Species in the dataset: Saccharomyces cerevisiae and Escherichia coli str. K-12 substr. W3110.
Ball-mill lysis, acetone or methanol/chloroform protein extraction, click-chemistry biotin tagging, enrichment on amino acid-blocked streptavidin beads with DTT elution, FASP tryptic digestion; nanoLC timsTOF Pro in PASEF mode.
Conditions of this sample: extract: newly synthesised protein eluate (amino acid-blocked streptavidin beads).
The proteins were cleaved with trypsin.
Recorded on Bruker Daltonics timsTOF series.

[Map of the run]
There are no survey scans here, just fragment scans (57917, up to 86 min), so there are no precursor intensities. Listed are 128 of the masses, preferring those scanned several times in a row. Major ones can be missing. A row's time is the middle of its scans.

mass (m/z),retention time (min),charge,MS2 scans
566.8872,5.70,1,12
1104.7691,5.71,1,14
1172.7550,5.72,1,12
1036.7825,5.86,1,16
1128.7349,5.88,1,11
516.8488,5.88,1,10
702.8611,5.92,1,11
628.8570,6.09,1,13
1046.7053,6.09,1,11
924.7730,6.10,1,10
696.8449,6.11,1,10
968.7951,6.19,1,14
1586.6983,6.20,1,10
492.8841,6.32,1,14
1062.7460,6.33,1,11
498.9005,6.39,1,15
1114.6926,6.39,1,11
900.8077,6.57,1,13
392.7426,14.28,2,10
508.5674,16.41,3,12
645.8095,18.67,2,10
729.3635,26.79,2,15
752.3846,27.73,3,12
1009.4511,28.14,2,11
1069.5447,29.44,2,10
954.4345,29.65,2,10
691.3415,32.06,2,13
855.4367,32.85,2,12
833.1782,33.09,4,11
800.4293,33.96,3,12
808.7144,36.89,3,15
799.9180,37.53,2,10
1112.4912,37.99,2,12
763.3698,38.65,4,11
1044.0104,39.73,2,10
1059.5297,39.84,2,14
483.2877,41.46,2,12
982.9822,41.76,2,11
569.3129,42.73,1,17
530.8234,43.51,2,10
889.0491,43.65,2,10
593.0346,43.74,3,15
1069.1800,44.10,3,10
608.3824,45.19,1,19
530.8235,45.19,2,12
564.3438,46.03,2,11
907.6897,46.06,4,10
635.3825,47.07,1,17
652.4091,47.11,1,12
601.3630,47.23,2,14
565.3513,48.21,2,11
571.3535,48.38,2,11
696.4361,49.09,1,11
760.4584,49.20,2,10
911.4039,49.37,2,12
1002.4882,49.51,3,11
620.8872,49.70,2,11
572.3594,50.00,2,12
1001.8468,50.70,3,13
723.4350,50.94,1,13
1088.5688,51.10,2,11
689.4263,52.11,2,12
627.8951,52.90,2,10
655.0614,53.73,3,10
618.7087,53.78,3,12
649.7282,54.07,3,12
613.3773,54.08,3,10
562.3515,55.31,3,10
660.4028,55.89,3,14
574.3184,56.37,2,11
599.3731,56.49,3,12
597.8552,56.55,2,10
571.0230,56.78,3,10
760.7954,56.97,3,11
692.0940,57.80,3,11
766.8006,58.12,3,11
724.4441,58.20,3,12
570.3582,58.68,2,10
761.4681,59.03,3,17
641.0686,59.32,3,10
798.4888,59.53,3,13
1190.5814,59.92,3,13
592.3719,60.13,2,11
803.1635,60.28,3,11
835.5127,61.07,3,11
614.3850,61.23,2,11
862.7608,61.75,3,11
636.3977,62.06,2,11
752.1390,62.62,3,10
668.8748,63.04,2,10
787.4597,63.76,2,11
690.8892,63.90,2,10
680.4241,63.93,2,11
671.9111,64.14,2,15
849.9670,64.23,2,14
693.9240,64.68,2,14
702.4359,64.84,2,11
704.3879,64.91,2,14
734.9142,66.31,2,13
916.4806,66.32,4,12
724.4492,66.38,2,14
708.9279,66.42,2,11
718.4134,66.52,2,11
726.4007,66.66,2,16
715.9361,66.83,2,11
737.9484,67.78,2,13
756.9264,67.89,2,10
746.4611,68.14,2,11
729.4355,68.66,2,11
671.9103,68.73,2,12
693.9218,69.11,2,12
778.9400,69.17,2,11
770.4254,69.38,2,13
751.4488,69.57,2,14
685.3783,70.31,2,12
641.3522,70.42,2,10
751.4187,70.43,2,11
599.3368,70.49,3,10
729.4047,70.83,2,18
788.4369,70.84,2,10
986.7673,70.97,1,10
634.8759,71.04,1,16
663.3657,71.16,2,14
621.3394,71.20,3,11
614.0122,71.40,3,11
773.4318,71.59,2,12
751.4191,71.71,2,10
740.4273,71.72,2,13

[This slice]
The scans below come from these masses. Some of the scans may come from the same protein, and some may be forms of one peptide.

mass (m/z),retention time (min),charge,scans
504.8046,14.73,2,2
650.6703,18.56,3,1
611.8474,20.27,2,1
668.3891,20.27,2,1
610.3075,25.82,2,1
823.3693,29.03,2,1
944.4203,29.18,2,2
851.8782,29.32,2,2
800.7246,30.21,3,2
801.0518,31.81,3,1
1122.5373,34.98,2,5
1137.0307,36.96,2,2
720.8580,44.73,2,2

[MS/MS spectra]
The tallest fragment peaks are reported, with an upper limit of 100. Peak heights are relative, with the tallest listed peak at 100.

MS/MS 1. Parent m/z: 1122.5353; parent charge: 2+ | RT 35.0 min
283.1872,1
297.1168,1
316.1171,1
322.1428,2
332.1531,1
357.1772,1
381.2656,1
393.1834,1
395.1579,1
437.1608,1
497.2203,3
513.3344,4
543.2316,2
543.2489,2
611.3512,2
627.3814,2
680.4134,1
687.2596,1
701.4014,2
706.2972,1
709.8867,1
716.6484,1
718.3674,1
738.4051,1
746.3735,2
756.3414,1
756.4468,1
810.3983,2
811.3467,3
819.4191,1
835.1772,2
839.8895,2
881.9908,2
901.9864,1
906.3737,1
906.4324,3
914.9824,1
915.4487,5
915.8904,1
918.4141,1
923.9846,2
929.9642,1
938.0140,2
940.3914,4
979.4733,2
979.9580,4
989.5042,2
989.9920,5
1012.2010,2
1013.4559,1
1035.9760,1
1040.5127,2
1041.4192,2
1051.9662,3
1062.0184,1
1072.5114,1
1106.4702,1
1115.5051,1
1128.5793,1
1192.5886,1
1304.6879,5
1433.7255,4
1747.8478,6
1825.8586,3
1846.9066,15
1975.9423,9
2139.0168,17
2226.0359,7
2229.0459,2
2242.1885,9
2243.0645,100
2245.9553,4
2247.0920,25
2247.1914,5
Annotated peaks:
497.2203	y4+
811.3467	y7+ +GEQ
940.3914	y8+ +E
513.3344	b5+
627.3814	b6+ +N
1304.6879	b13+
1433.7255	b14+ +E
810.3983	b16++ +GE
1747.8478	b17+ +Q
1846.9066	b18+ +V
1975.9423	b19+ +E
2139.0168	b20+ +Y
680.4134	b7-H2O+
738.4051	b8-NH3+
915.4487	b18-NH3++
979.4733	b19-H2O++
979.9580	b19-NH3++
357.1772	internal EQV
Top hit: KATIVNAGSSDFLEGEQVEYS [probable, 90%]

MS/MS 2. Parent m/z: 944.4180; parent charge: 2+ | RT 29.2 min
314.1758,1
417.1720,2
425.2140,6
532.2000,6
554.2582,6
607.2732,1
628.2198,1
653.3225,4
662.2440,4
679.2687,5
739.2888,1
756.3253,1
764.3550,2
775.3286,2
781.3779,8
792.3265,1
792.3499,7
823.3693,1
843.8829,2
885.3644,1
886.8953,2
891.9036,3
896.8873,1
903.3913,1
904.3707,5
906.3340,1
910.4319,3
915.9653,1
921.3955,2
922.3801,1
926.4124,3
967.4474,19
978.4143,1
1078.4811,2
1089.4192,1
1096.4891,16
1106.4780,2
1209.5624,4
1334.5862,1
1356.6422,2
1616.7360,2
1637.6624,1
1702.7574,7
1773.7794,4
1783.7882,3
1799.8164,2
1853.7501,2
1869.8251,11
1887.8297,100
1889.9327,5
Annotated peaks:
425.2140	y3+ +YSR
554.2582	y4+ +E
653.3225	y5+ +V
781.3779	y6+ +Q
910.4319	y7+ +E
967.4474	y8+ +G
1096.4891	y9+ +E
1209.5624	y10+ +L
1356.6422	y11+ +F
823.3693	y14++ +SSD
1702.7574	y15+ +G
1773.7794	y16+ +A
417.1720	b5+
532.2000	b6+ +D
679.2687	b7+ +F
792.3499	b8+ +L
921.3955	b9+ +E
978.4143	b10+ +G
1334.5862	b13+ +EQV
764.3550	y6-NH3+
1078.4811	y9-H2O+
662.2440	b7-NH3+
775.3286	b8-NH3+
903.3913	b9-H2O+
904.3707	b9-NH3+
1887.8297	parent+
Top hit: NAGSSDFLEGEQVEYSR [secure, 99%]

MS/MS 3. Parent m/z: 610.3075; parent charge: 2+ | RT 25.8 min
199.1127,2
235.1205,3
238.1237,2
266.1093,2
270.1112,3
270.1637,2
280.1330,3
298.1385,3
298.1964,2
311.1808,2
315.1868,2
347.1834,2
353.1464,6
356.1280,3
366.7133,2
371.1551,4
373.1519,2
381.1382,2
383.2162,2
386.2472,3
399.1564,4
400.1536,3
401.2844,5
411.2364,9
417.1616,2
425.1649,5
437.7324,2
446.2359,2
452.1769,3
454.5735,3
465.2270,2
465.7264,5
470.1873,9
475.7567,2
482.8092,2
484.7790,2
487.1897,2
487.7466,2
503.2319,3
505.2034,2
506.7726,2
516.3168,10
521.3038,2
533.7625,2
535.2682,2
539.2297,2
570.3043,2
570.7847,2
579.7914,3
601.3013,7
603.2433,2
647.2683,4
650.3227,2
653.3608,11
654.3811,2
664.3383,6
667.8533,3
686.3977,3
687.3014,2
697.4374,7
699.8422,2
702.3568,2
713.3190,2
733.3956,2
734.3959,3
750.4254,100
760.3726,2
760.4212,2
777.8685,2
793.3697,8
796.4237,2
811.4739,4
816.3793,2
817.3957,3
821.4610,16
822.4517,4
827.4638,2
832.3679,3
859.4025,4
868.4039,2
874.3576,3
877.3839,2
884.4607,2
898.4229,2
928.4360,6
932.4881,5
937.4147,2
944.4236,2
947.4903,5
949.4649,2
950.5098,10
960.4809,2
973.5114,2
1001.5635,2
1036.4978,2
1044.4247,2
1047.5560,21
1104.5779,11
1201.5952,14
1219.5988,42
Annotated peaks:
401.2844	y3+ +ILR
516.3168	y4+ +D
653.3608	y5+ +H
750.4254	y6+ +P
821.4610	y7+ +A
411.2364	y7++
950.5098	y8+ +E
475.7567	y8++
1047.5560	y9+ +P
1104.5779	y10+ +G
270.1112	b3+ +DGP
399.1564	b4+ +E
470.1873	b5+ +A
733.3956	y6-NH3+
366.7133	y6-H2O++
932.4881	y8-H2O+
381.1382	b4-H2O+
452.1769	b5-H2O+
371.1551	a4+
601.3013	parent-H2O++
1219.5988	parent+
235.1205	internal PH
298.1385	internal PEA
Top hit: DGPEAPHDILR [secure, 99%]

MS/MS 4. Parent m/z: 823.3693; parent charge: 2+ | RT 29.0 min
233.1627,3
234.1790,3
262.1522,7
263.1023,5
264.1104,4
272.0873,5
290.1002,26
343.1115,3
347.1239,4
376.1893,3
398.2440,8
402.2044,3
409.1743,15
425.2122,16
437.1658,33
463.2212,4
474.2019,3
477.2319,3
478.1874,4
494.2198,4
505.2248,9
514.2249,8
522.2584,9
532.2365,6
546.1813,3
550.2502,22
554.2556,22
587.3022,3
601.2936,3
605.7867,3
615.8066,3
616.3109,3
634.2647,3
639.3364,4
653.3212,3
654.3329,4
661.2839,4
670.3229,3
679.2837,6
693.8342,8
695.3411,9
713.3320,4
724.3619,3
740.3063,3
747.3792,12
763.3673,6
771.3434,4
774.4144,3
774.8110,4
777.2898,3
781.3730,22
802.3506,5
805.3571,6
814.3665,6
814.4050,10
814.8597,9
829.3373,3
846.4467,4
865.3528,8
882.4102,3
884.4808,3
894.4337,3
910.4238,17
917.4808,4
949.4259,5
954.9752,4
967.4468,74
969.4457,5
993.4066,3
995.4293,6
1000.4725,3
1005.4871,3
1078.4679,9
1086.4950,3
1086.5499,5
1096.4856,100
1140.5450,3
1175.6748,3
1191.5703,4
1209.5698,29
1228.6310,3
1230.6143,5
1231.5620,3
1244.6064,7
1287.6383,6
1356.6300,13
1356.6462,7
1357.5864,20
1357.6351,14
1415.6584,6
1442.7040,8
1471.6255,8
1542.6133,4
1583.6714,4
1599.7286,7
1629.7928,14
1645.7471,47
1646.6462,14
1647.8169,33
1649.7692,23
Against scan 2, the neutral mass is about 242.10 Da lighter. Shared peaks include scan 2's y4+, y5+, y6+, y7+, y8+, y9+, y10+ and y11+. Moved by the same mass: that scan's b6+ to 290.1002 (b3+ here), b7+ to 437.1658 (b4+ here), b8+ to 550.2502 (b5+ here), b9+ to 679.2837 (b6+ here).
Annotated peaks:
262.1522	y2+ +SR
425.2122	y3+ +Y
554.2556	y4+ +E
653.3212	y5+ +V
781.3730	y6+ +Q
910.4238	y7+ +E
967.4468	y8+ +G
1096.4856	y9+ +E
1209.5698	y10+ +L
1356.6462	y11+ +F
290.1002	b3+ +SSD
437.1658	b4+ +F
550.2502	b5+ +L
679.2837	b6+ +E
865.3528	b8+ +GE
993.4066	b9+ +Q
1471.6255	b13+
763.3673	y6-H2O+
949.4259	y8-H2O+
1078.4679	y9-H2O+
1191.5703	y10-H2O+
771.3434	y13-NH3++
272.0873	b3-H2O+
532.2365	b5-H2O+
661.2839	b6-H2O+
522.2584	a5+
814.3665	parent-H2O++
814.8597	parent-NH3++
263.1023	internal DF
505.2248	internal DFLE
Top hit: SSDFLEGEQVEYSR [secure, 99%]

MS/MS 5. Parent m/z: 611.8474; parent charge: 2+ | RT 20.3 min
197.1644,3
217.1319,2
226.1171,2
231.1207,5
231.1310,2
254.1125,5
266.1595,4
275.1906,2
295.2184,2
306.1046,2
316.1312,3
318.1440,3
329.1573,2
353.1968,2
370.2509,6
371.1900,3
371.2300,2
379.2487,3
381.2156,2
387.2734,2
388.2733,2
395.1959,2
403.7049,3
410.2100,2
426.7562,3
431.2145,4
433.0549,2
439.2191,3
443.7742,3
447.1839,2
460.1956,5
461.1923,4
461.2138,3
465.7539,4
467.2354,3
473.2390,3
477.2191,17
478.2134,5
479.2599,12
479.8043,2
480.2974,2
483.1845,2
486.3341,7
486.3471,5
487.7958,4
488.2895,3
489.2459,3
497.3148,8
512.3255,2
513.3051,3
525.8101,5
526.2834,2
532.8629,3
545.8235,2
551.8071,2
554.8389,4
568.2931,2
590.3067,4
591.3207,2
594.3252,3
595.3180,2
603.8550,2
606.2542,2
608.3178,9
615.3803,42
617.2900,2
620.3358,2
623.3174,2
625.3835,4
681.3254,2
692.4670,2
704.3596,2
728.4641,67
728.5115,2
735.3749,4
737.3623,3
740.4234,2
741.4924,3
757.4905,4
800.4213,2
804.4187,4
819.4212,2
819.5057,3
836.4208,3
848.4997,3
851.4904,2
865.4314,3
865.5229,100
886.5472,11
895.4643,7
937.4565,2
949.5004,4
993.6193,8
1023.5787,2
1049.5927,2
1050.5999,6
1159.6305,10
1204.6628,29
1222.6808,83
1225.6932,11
Annotated peaks:
387.2734	y3+ +IVR
486.3341	y4+ +V
615.3803	y5+ +E
728.4641	y6+ +I
865.5229	y7+ +H
993.6193	y8+ +K
497.3148	y8++
608.3178	b5+
737.3623	b6+ +E
836.4208	b7+ +V
949.5004	b8+ +I
370.2509	y3-NH3+
848.4997	y7-NH3+
545.8235	y9-H2O++
477.2191	b4-H2O+
478.2134	b4-NH3+
590.3067	b5-H2O+
410.2100	b7-NH3++
1222.6808	parent+
266.1595	internal KH
479.2599	internal HIEV
Top hit: NDKHIEVIVR [secure, 99%]

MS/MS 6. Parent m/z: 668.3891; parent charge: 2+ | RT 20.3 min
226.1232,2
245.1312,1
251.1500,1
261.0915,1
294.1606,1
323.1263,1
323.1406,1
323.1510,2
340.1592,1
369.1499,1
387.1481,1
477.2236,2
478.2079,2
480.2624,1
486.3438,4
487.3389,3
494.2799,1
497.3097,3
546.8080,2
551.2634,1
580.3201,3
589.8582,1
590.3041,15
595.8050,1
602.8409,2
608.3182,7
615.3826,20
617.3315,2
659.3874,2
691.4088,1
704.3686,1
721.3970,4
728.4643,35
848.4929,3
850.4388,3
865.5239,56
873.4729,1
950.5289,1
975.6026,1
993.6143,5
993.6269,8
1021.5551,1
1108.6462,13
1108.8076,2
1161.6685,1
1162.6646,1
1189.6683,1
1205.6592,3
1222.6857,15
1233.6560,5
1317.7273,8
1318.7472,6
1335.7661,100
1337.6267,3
Against scan 5, this peptide measures about 113.08 Da heavier. Recurring here: scan 5's y4+, y5+, y6+, y7+, y8+ and y8++. Moved by the same mass: that scan's b5+ to 721.3970 (b6+ here), b6+ to 850.4388 (b7+ here).
Annotated peaks:
486.3438	y4+
615.3826	y5+ +E
728.4643	y6+ +I
865.5239	y7+ +H
993.6143	y8+ +K
497.3097	y8++
1108.6462	y9+ +D
1222.6857	y10+ +N
608.3182	b5+
721.3970	b6+ +I
850.4388	b7+ +E
1161.6685	b10+ +VIV
848.4929	y7-NH3+
975.6026	y8-H2O+
1205.6592	y10-NH3+
602.8409	y10-H2O++
590.3041	b5-H2O+
704.3686	b6-NH3+
580.3201	a5+
659.3874	parent-H2O++
1335.7661	parent+
251.1500	internal HI
1162.6646	b10+ M+1
Top hit: INDKHIEVIVR [secure, 99%]

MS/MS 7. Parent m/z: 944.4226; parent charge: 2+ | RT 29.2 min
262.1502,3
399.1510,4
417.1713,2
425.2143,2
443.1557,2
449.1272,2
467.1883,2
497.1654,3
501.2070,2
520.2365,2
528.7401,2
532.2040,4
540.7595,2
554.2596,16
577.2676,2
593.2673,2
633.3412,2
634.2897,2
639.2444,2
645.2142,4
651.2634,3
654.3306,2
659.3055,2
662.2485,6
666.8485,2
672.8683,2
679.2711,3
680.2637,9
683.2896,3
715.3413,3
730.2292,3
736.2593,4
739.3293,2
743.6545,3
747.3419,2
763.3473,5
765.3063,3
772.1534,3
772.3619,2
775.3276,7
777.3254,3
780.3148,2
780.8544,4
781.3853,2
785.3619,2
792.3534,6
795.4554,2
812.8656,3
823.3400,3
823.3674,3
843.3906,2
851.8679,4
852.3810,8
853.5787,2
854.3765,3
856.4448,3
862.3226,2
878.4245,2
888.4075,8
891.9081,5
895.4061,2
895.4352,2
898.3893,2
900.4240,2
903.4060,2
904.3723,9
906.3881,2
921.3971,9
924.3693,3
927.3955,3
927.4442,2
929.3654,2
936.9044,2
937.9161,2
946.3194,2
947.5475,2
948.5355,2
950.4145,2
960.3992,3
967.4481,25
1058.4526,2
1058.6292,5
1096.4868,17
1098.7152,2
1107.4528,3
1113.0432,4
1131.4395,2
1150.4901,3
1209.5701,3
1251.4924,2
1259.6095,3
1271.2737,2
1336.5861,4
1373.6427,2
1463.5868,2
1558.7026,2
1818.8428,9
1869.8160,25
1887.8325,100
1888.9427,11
Same precursor as scan 2 and at about the same time. Recurring here: that scan's b9+, y3+, y4+, y6+, y8+, y9+, y10+ and y14++.
Annotated peaks:
262.1502	y2+ +SR
425.2143	y3+ +Y
554.2596	y4+ +E
781.3853	y6+ +QV
967.4481	y8+ +GE
1096.4868	y9+ +E
1209.5701	y10+ +L
1558.7026	y13+ +SDF
823.3674	y14++ +S
851.8679	y15++ +G
417.1713	b5+
532.2040	b6+ +D
679.2711	b7+ +F
792.3534	b8+ +L
921.3971	b9+ +E
1107.4528	b11+ +GE
950.4145	y8-NH3+
662.2485	b7-NH3+
775.3276	b8-NH3+
904.3723	b9-NH3+
960.3992	b10-H2O+
1887.8325	parent+
520.2365	internal QVEY
Top hit: NAGSSDFLEGEQVEYSR [secure, 99%]

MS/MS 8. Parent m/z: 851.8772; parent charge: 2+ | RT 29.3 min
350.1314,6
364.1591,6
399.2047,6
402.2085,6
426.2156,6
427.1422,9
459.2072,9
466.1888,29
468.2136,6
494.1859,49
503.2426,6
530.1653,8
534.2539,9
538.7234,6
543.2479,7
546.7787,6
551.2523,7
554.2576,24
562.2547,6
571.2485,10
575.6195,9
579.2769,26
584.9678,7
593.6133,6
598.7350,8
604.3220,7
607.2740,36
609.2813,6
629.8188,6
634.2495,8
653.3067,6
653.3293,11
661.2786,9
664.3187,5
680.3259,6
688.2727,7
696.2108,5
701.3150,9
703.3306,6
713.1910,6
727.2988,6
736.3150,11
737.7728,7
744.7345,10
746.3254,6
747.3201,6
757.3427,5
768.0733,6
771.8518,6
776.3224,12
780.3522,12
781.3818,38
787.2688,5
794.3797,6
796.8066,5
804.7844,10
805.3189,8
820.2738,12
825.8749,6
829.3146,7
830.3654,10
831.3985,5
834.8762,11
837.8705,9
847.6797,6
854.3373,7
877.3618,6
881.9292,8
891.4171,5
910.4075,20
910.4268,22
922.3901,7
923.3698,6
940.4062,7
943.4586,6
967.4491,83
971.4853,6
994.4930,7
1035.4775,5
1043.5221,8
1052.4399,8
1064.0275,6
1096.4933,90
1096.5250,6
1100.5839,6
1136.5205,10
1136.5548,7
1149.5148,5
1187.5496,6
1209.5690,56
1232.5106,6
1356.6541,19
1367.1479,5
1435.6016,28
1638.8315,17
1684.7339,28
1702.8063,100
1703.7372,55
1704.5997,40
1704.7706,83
Against scan 4, the neutral mass is about 57.02 Da heavier. Recurring here: scan 4's y4+, y5+, y6+, y7+, y8+, y9+, y10+ and y11+. Shifted by that mass: that scan's b4+ to 494.1859 (b5+ here), b5+ to 607.2740 (b6+ here), b6+ to 736.3150 (b7+ here).
Annotated peaks:
554.2576	y4+
653.3293	y5+ +V
781.3818	y6+ +Q
910.4268	y7+ +E
967.4491	y8+ +G
1096.4933	y9+ +E
1209.5690	y10+ +L
1356.6541	y11+ +F
494.1859	b5+
607.2740	b6+ +L
736.3150	b7+ +E
922.3901	b9+ +GE
1149.5148	b11+ +QV
579.2769	a6+
Top hit: GSSDFLEGEQVEYSR [secure, 99%]

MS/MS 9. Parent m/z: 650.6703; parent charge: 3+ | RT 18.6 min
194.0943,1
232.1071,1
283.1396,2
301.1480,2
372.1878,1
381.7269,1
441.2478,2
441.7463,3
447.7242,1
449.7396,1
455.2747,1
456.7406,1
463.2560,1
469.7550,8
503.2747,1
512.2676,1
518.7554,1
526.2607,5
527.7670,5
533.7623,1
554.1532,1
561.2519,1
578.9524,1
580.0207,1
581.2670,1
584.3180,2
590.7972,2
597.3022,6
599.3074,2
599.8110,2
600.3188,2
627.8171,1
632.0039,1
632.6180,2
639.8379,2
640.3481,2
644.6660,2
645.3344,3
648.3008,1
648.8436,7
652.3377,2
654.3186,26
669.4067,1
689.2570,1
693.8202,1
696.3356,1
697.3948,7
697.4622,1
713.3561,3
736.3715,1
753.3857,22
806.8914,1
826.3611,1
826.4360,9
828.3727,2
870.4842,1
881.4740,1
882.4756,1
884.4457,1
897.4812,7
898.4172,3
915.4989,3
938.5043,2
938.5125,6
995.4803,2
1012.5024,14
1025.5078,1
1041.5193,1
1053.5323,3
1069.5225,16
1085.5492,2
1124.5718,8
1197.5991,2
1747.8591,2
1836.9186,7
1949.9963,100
Annotated peaks:
526.2607	y4+
597.3022	y5+ +A
654.3186	y6+ +G
753.3857	y7+ +V
881.4740	y8+ +K
441.2478	y8++
938.5043	y9+ +G
469.7550	y9++
1053.5323	y10+ +N(+0.98)
1124.5718	y11+ +A
1836.9186	y17+
455.2747	b4+
584.3180	b5+ +E
697.3948	b6+ +L
826.4360	b7+ +E
897.4812	b8+ +A
1012.5024	b9+ +N(+0.98)
1069.5225	b10+ +G
1197.5991	b11+ +K
599.3074	b11++
648.8436	b12++ +V
736.3715	y7-NH3+
518.7554	y10-NH3++
1747.8591	y16-H2O+
995.4803	b9-NH3+
590.7972	b11-NH3++
639.8379	b12-H2O++
640.3481	b12-NH3++
669.4067	a6+
644.6660	parent-H2O+++
1949.9963	parent+
301.1480	internal N(+0.98)GK
372.1878	internal AN(+0.98)GK
599.8110	b11++ M+1
Top hit: IANRELEAN(+0.98)GKVGATYSR [secure, 99%]

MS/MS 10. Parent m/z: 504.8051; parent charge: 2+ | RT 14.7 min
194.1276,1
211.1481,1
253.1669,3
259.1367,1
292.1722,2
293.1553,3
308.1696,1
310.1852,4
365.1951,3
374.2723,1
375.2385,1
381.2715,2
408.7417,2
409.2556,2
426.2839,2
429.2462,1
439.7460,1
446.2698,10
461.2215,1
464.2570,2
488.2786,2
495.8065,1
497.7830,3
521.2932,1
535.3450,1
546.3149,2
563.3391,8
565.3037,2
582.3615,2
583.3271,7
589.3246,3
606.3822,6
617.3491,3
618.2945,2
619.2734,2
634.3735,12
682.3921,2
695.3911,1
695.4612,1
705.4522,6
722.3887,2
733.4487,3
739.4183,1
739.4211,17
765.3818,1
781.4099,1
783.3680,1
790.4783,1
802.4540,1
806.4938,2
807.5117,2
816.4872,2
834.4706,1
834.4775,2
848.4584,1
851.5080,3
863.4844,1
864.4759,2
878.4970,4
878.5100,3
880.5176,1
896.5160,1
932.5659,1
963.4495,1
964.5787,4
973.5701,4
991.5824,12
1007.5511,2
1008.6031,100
Annotated peaks:
375.2385	y3+ +VTR
446.2698	y4+ +A
583.3271	y5+ +H
292.1722	y5++
682.3921	y6+ +V
739.4211	y7+ +G
426.2839	b4+
563.3391	b5+ +H
634.3735	b6+ +A
733.4487	b7+ +V
259.1367	y2-NH3+
429.2462	y4-NH3+
722.3887	y7-NH3+
878.4970	y8-NH3+
439.7460	y8-NH3++
253.1669	b2-NH3+
310.1852	b3-NH3+
409.2556	b4-NH3+
546.3149	b5-NH3+
617.3491	b6-NH3+
816.4872	b8-H2O+
408.7417	b8-H2O++
535.3450	a5+
606.3822	a6+
705.4522	a7+
495.8065	parent-H2O++
1008.6031	parent+
308.1696	internal VHA
365.1951	internal GVHA
Top hit: LRGVHAVTR [secure, 99%]

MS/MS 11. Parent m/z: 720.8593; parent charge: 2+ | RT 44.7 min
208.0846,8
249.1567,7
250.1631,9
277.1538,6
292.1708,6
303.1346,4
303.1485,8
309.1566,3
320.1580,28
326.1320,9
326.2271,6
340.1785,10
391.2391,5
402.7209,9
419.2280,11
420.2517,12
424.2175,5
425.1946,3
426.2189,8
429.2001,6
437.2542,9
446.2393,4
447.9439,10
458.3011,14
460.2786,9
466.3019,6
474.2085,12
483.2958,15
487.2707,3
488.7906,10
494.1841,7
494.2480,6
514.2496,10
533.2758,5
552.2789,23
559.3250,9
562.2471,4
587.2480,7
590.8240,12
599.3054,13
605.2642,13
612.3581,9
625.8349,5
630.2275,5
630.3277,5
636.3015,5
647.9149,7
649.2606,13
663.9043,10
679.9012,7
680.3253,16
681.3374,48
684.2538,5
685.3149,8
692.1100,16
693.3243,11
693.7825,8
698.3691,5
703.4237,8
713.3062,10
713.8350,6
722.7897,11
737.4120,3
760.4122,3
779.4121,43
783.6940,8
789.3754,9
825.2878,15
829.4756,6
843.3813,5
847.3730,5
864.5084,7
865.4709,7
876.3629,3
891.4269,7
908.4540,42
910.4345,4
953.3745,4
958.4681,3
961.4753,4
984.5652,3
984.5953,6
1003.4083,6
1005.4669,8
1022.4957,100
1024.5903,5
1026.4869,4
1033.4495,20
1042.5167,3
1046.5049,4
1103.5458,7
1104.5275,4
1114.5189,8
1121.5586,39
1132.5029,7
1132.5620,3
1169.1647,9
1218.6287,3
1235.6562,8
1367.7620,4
Annotated peaks:
437.2542	y3+ +VYR
552.2789	y4+ +D
779.4121	y6+ +VQ
908.4540	y7+ +E
1022.4957	y8+ +N
1121.5586	y9+ +V
320.1580	b2+ +(+43.01)-YI
419.2280	b3+ +V
533.2758	b4+ +N
1103.5458	b9+
891.4269	y7-NH3+
1005.4669	y8-NH3+
1104.5275	y9-NH3+
292.1708	a2+
391.2391	a3+
Top hit: (+43.01)-YIVNEVQDVYR [favoured, 80%] / another sequence or form [outside chance, 20%]

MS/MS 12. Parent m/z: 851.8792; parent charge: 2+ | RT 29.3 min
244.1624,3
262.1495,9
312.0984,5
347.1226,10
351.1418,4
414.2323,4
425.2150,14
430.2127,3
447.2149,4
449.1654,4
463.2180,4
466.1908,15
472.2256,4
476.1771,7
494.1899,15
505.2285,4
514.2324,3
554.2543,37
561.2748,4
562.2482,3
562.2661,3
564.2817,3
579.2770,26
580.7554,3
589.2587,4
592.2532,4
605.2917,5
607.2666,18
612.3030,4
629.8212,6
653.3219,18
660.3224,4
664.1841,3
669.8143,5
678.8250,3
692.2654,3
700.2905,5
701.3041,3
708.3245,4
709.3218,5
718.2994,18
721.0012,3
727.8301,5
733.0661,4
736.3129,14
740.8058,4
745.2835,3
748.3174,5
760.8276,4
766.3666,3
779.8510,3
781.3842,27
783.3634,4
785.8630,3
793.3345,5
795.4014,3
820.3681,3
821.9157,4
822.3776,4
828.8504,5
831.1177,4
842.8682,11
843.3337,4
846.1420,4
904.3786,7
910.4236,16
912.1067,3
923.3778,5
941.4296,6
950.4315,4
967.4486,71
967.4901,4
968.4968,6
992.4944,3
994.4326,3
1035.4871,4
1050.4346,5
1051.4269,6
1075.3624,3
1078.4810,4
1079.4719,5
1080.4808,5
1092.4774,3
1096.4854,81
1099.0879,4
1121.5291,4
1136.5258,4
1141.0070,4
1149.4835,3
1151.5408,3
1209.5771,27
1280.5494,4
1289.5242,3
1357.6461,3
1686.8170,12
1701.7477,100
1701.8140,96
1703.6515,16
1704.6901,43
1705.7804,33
The same precursor as scan 8 and at about the same time. Recurring here: scan 8's b7+, y4+, y5+, y6+, y7+, y8+, y9+ and y10+.
Annotated peaks:
262.1495	y2+ +SR
425.2150	y3+ +Y
554.2543	y4+ +E
653.3219	y5+ +V
781.3842	y6+ +Q
910.4236	y7+ +E
967.4486	y8+ +G
1096.4854	y9+ +E
1209.5771	y10+ +L
605.2917	y10++
678.8250	y11++ +F
779.8510	y13++ +SD
347.1226	b4+
494.1899	b5+ +F
607.2666	b6+ +L
736.3129	b7+ +E
793.3345	b8+ +G
1050.4346	b10+ +EQ
1149.4835	b11+ +V
950.4315	y8-NH3+
1078.4810	y9-H2O+
1079.4719	y9-NH3+
669.8143	y11-H2O++
727.8301	y12-NH3++
476.1771	b5-H2O+
589.2587	b6-H2O+
718.2994	b7-H2O+
904.3786	b9-H2O+
466.1908	a5+
579.2770	a6+
842.8682	parent-H2O++
463.2180	internal SDFL
505.2285	internal DFLE
1080.4808	y9-NH3+ M+1
Top hit: GSSDFLEGEQVEYSR [secure, 99%]

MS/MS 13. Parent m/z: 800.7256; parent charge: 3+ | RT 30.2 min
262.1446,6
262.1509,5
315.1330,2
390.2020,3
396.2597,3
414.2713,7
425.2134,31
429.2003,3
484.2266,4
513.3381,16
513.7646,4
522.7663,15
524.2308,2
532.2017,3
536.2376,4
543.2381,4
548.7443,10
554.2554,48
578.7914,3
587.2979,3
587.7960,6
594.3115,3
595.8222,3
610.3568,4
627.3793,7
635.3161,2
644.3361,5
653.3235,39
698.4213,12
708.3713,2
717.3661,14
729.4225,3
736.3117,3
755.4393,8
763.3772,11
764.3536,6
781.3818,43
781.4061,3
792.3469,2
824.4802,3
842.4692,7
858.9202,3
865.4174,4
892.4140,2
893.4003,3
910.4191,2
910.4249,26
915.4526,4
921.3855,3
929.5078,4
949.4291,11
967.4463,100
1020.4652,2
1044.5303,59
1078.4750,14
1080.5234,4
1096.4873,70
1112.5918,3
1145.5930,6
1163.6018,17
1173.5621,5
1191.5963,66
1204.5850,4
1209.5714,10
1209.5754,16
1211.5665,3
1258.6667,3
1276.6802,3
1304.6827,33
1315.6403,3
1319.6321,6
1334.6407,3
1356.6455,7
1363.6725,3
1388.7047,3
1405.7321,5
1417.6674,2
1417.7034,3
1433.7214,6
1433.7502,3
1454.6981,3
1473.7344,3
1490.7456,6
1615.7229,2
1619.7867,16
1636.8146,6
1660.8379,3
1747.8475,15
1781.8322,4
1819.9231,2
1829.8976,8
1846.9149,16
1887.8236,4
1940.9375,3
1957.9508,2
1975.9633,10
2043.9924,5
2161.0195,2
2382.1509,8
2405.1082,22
Against scan 1, the neutral mass is about 156.10 Da heavier. Recurring here: that scan's b5+, b6+, b13+, b14+, b17+, b18+ and b19+. Shifted by that mass: scan 1's y4+ to 653.3235 (y5+ here), y7+ to 967.4463 (y8+ here), y8+ to 1096.4873 (y9+ here).
Annotated peaks:
262.1509	y2+ +SR
425.2134	y3+ +Y
554.2554	y4+ +E
653.3235	y5+ +V
781.3818	y6+ +Q
910.4249	y7+ +E
967.4463	y8+ +G
484.2266	y8++
1096.4873	y9+ +E
548.7443	y9++
1209.5754	y10+ +L
1356.6455	y11+ +F
1887.8236	y17+
414.2713	b4+
513.3381	b5+ +V
627.3793	b6+ +N
698.4213	b7+ +A
755.4393	b8+ +G
842.4692	b9+ +S
929.5078	b10+ +S
1044.5303	b11+ +D
522.7663	b11++
1191.5963	b12+ +F
1304.6827	b13+ +L
1433.7214	b14+ +E
717.3661	b14++
1490.7456	b15+ +G
1619.7867	b16+ +E
1747.8475	b17+ +Q
1846.9149	b18+ +V
1975.9633	b19+ +E
635.3161	y5-H2O+
763.3772	y6-H2O+
764.3536	y6-NH3+
892.4140	y7-H2O+
893.4003	y7-NH3+
949.4291	y8-H2O+
1078.4750	y9-H2O+
396.2597	b4-H2O+
610.3568	b6-NH3+
513.7646	b11-H2O++
587.2979	b12-H2O++
644.3361	b13-NH3++
865.4174	b17-H2O++
1829.8976	b18-NH3+
915.4526	b18-NH3++
1957.9508	b19-H2O+
1163.6018	a12+
1276.6802	a13+
1405.7321	a14+
390.2020	internal FLE
429.2003	internal LEGE
Top hit: KATIVNAGSSDFLEGEQVEYSR [secure, 99%]

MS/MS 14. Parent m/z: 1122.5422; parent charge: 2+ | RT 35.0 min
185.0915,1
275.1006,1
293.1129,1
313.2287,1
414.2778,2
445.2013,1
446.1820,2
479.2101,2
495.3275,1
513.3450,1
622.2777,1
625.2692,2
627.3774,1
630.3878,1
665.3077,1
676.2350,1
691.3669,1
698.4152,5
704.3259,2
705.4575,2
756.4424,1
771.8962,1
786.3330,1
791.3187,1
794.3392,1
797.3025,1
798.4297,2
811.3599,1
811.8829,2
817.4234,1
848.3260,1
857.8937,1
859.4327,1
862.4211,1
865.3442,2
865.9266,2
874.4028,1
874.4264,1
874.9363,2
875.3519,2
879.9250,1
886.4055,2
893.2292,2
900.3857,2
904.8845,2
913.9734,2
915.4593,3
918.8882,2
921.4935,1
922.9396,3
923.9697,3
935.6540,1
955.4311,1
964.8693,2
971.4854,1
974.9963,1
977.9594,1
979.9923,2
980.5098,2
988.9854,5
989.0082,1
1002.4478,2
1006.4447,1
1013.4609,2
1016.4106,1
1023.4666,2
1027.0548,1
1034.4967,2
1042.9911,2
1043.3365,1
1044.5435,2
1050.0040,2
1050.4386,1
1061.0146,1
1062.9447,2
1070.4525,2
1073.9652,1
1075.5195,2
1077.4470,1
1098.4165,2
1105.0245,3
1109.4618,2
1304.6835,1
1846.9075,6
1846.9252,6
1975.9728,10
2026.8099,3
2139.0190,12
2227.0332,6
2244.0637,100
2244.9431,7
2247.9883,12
The same precursor as scan 1 and at about the same time. Recurring here: that scan's b5+, b6+, b13+, b18+, b19+, b20+ and y7+.
Annotated peaks:
811.3599	y7+
414.2778	b4+
513.3450	b5+ +V
627.3774	b6+ +N
698.4152	b7+ +A
1044.5435	b11+
1304.6835	b13+ +FL
874.4264	b17++
1846.9252	b18+ +V
923.9697	b18++
1975.9728	b19+ +E
2139.0190	b20+ +Y
479.2101	y4-H2O+
495.3275	b5-H2O+
865.9266	b17-NH3++
915.4593	b18-NH3++
1061.0146	b20-H2O++
2244.0637	parent+
Top hit: KATIVNAGSSDFLEGEQVEYS [secure, 99%]

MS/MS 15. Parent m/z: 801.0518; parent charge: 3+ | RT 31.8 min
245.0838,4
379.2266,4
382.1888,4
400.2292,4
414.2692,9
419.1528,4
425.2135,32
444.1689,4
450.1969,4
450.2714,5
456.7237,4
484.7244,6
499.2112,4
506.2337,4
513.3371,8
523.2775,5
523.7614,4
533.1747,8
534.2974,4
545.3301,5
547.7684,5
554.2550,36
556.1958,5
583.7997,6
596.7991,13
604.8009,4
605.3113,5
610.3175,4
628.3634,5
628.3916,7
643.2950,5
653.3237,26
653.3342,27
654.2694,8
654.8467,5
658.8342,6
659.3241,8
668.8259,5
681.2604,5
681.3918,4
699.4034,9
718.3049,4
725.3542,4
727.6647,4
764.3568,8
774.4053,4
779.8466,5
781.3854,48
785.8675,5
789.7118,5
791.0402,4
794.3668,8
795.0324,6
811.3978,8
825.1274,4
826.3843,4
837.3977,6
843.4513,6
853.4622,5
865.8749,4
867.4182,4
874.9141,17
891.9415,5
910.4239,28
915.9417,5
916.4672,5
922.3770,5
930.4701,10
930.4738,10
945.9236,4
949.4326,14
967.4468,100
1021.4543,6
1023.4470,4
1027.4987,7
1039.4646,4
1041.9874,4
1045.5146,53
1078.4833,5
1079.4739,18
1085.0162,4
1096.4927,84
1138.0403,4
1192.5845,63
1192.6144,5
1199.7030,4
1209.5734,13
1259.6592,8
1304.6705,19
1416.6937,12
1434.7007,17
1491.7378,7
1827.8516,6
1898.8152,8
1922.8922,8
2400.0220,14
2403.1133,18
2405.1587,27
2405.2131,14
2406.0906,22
Against scan 13, the neutral mass is about 0.98 Da heavier. Shared peaks include scan 13's y3+, y4+, y5+, y6+, y7+, y8+, y9+ and y10+. Moved by the same mass: scan 13's b6+ to 628.3634, b7+ to 699.4034, b9+ to 843.4513, b10+ to 930.4738, b11+ to 1045.5146.
Annotated peaks:
425.2135	y3+ +YSR
554.2550	y4+ +E
653.3237	y5+ +V
781.3854	y6+ +Q
910.4239	y7+ +E
967.4468	y8+ +G
1096.4927	y9+ +E
1209.5734	y10+ +L
779.8466	y13++ +SDF
414.2692	b4+
513.3371	b5+ +V
628.3634	b6+ +N(+0.98)
699.4034	b7+ +A
843.4513	b9+ +GS
930.4738	b10+ +S
1045.5146	b11+ +D
1192.5845	b12+ +F
596.7991	b12++
653.3342	b13++ +L
1434.7007	b14+ +E
1491.7378	b15+ +G
874.9141	b17++ +EQ
764.3568	y6-NH3+
382.1888	y6-H2O++
949.4326	y8-H2O+
1078.4833	y9-H2O+
1079.4739	y9-NH3+
1041.9874	y19-H2O++
681.3918	b7-H2O+
1027.4987	b11-H2O+
1416.6937	b14-H2O+
915.9417	b18-NH3++
444.1689	internal EGEQ
Top hit: KATIVN(+0.98)AGSSDFLEGEQVEYSR [secure, 99%]

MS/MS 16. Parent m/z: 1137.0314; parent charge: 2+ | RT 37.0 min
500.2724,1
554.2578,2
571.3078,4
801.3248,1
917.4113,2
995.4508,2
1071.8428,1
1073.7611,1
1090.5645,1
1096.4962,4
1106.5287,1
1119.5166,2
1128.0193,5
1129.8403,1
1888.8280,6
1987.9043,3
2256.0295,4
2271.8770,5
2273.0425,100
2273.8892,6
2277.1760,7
Compared with scan 15, this peptide measures about 128.09 Da lighter. Recurring here: that scan's y4+ and y9+. Moved by the same mass: that scan's b6+ to 500.2724 (b5+ here), b7+ to 571.3078 (b6+ here), b11+ to 917.4113 (b10+ here).
Annotated peaks:
554.2578	y4+
1096.4962	y9+
1888.8280	y17+
1987.9043	y18+ +V
500.2724	b5+
571.3078	b6+ +A
917.4113	b10+
1128.0193	parent-H2O++
Top hit: ATIVN(+0.98)AGSSDFLEGEQVEYSR [probable, 90%]

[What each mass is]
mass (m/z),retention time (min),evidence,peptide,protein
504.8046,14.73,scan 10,LRGVHAVTR,rpoC
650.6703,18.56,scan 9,IANRELEAN(+0.98)GKVGATYSR,rpoC
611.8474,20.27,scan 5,NDKHIEVIVR,rpoC
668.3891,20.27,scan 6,INDKHIEVIVR,rpoC
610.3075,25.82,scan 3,DGPEAPHDILR,rpoC
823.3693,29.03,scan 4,SSDFLEGEQVEYSR,rpoC
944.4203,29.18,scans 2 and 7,NAGSSDFLEGEQVEYSR,rpoC
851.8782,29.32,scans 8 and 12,GSSDFLEGEQVEYSR,rpoC
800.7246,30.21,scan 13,KATIVNAGSSDFLEGEQVEYSR,rpoC
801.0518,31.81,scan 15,KATIVN(+0.98)AGSSDFLEGEQVEYSR,rpoC
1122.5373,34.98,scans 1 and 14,KATIVNAGSSDFLEGEQVEYS,rpoC
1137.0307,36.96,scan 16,ATIVN(+0.98)AGSSDFLEGEQVEYSR,rpoC
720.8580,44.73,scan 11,(+43.01)-YIVNEVQDVYR (uncertain),"rpoC, if the peptide is right"

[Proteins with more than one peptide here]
- Scans 1, 2, 3, 4, 5, 6, 7, 8, 9, 10, 12, 13, 14, 15 and 16: 11 peptides of DNA-directed RNA polymerase subunit beta' (rpoC, P0A8T8). These scans cover residues 1212-1231, 1248-1258, 1263-1284 and 1287-1304 of its 1407 residues. Scan 11 may belong here too.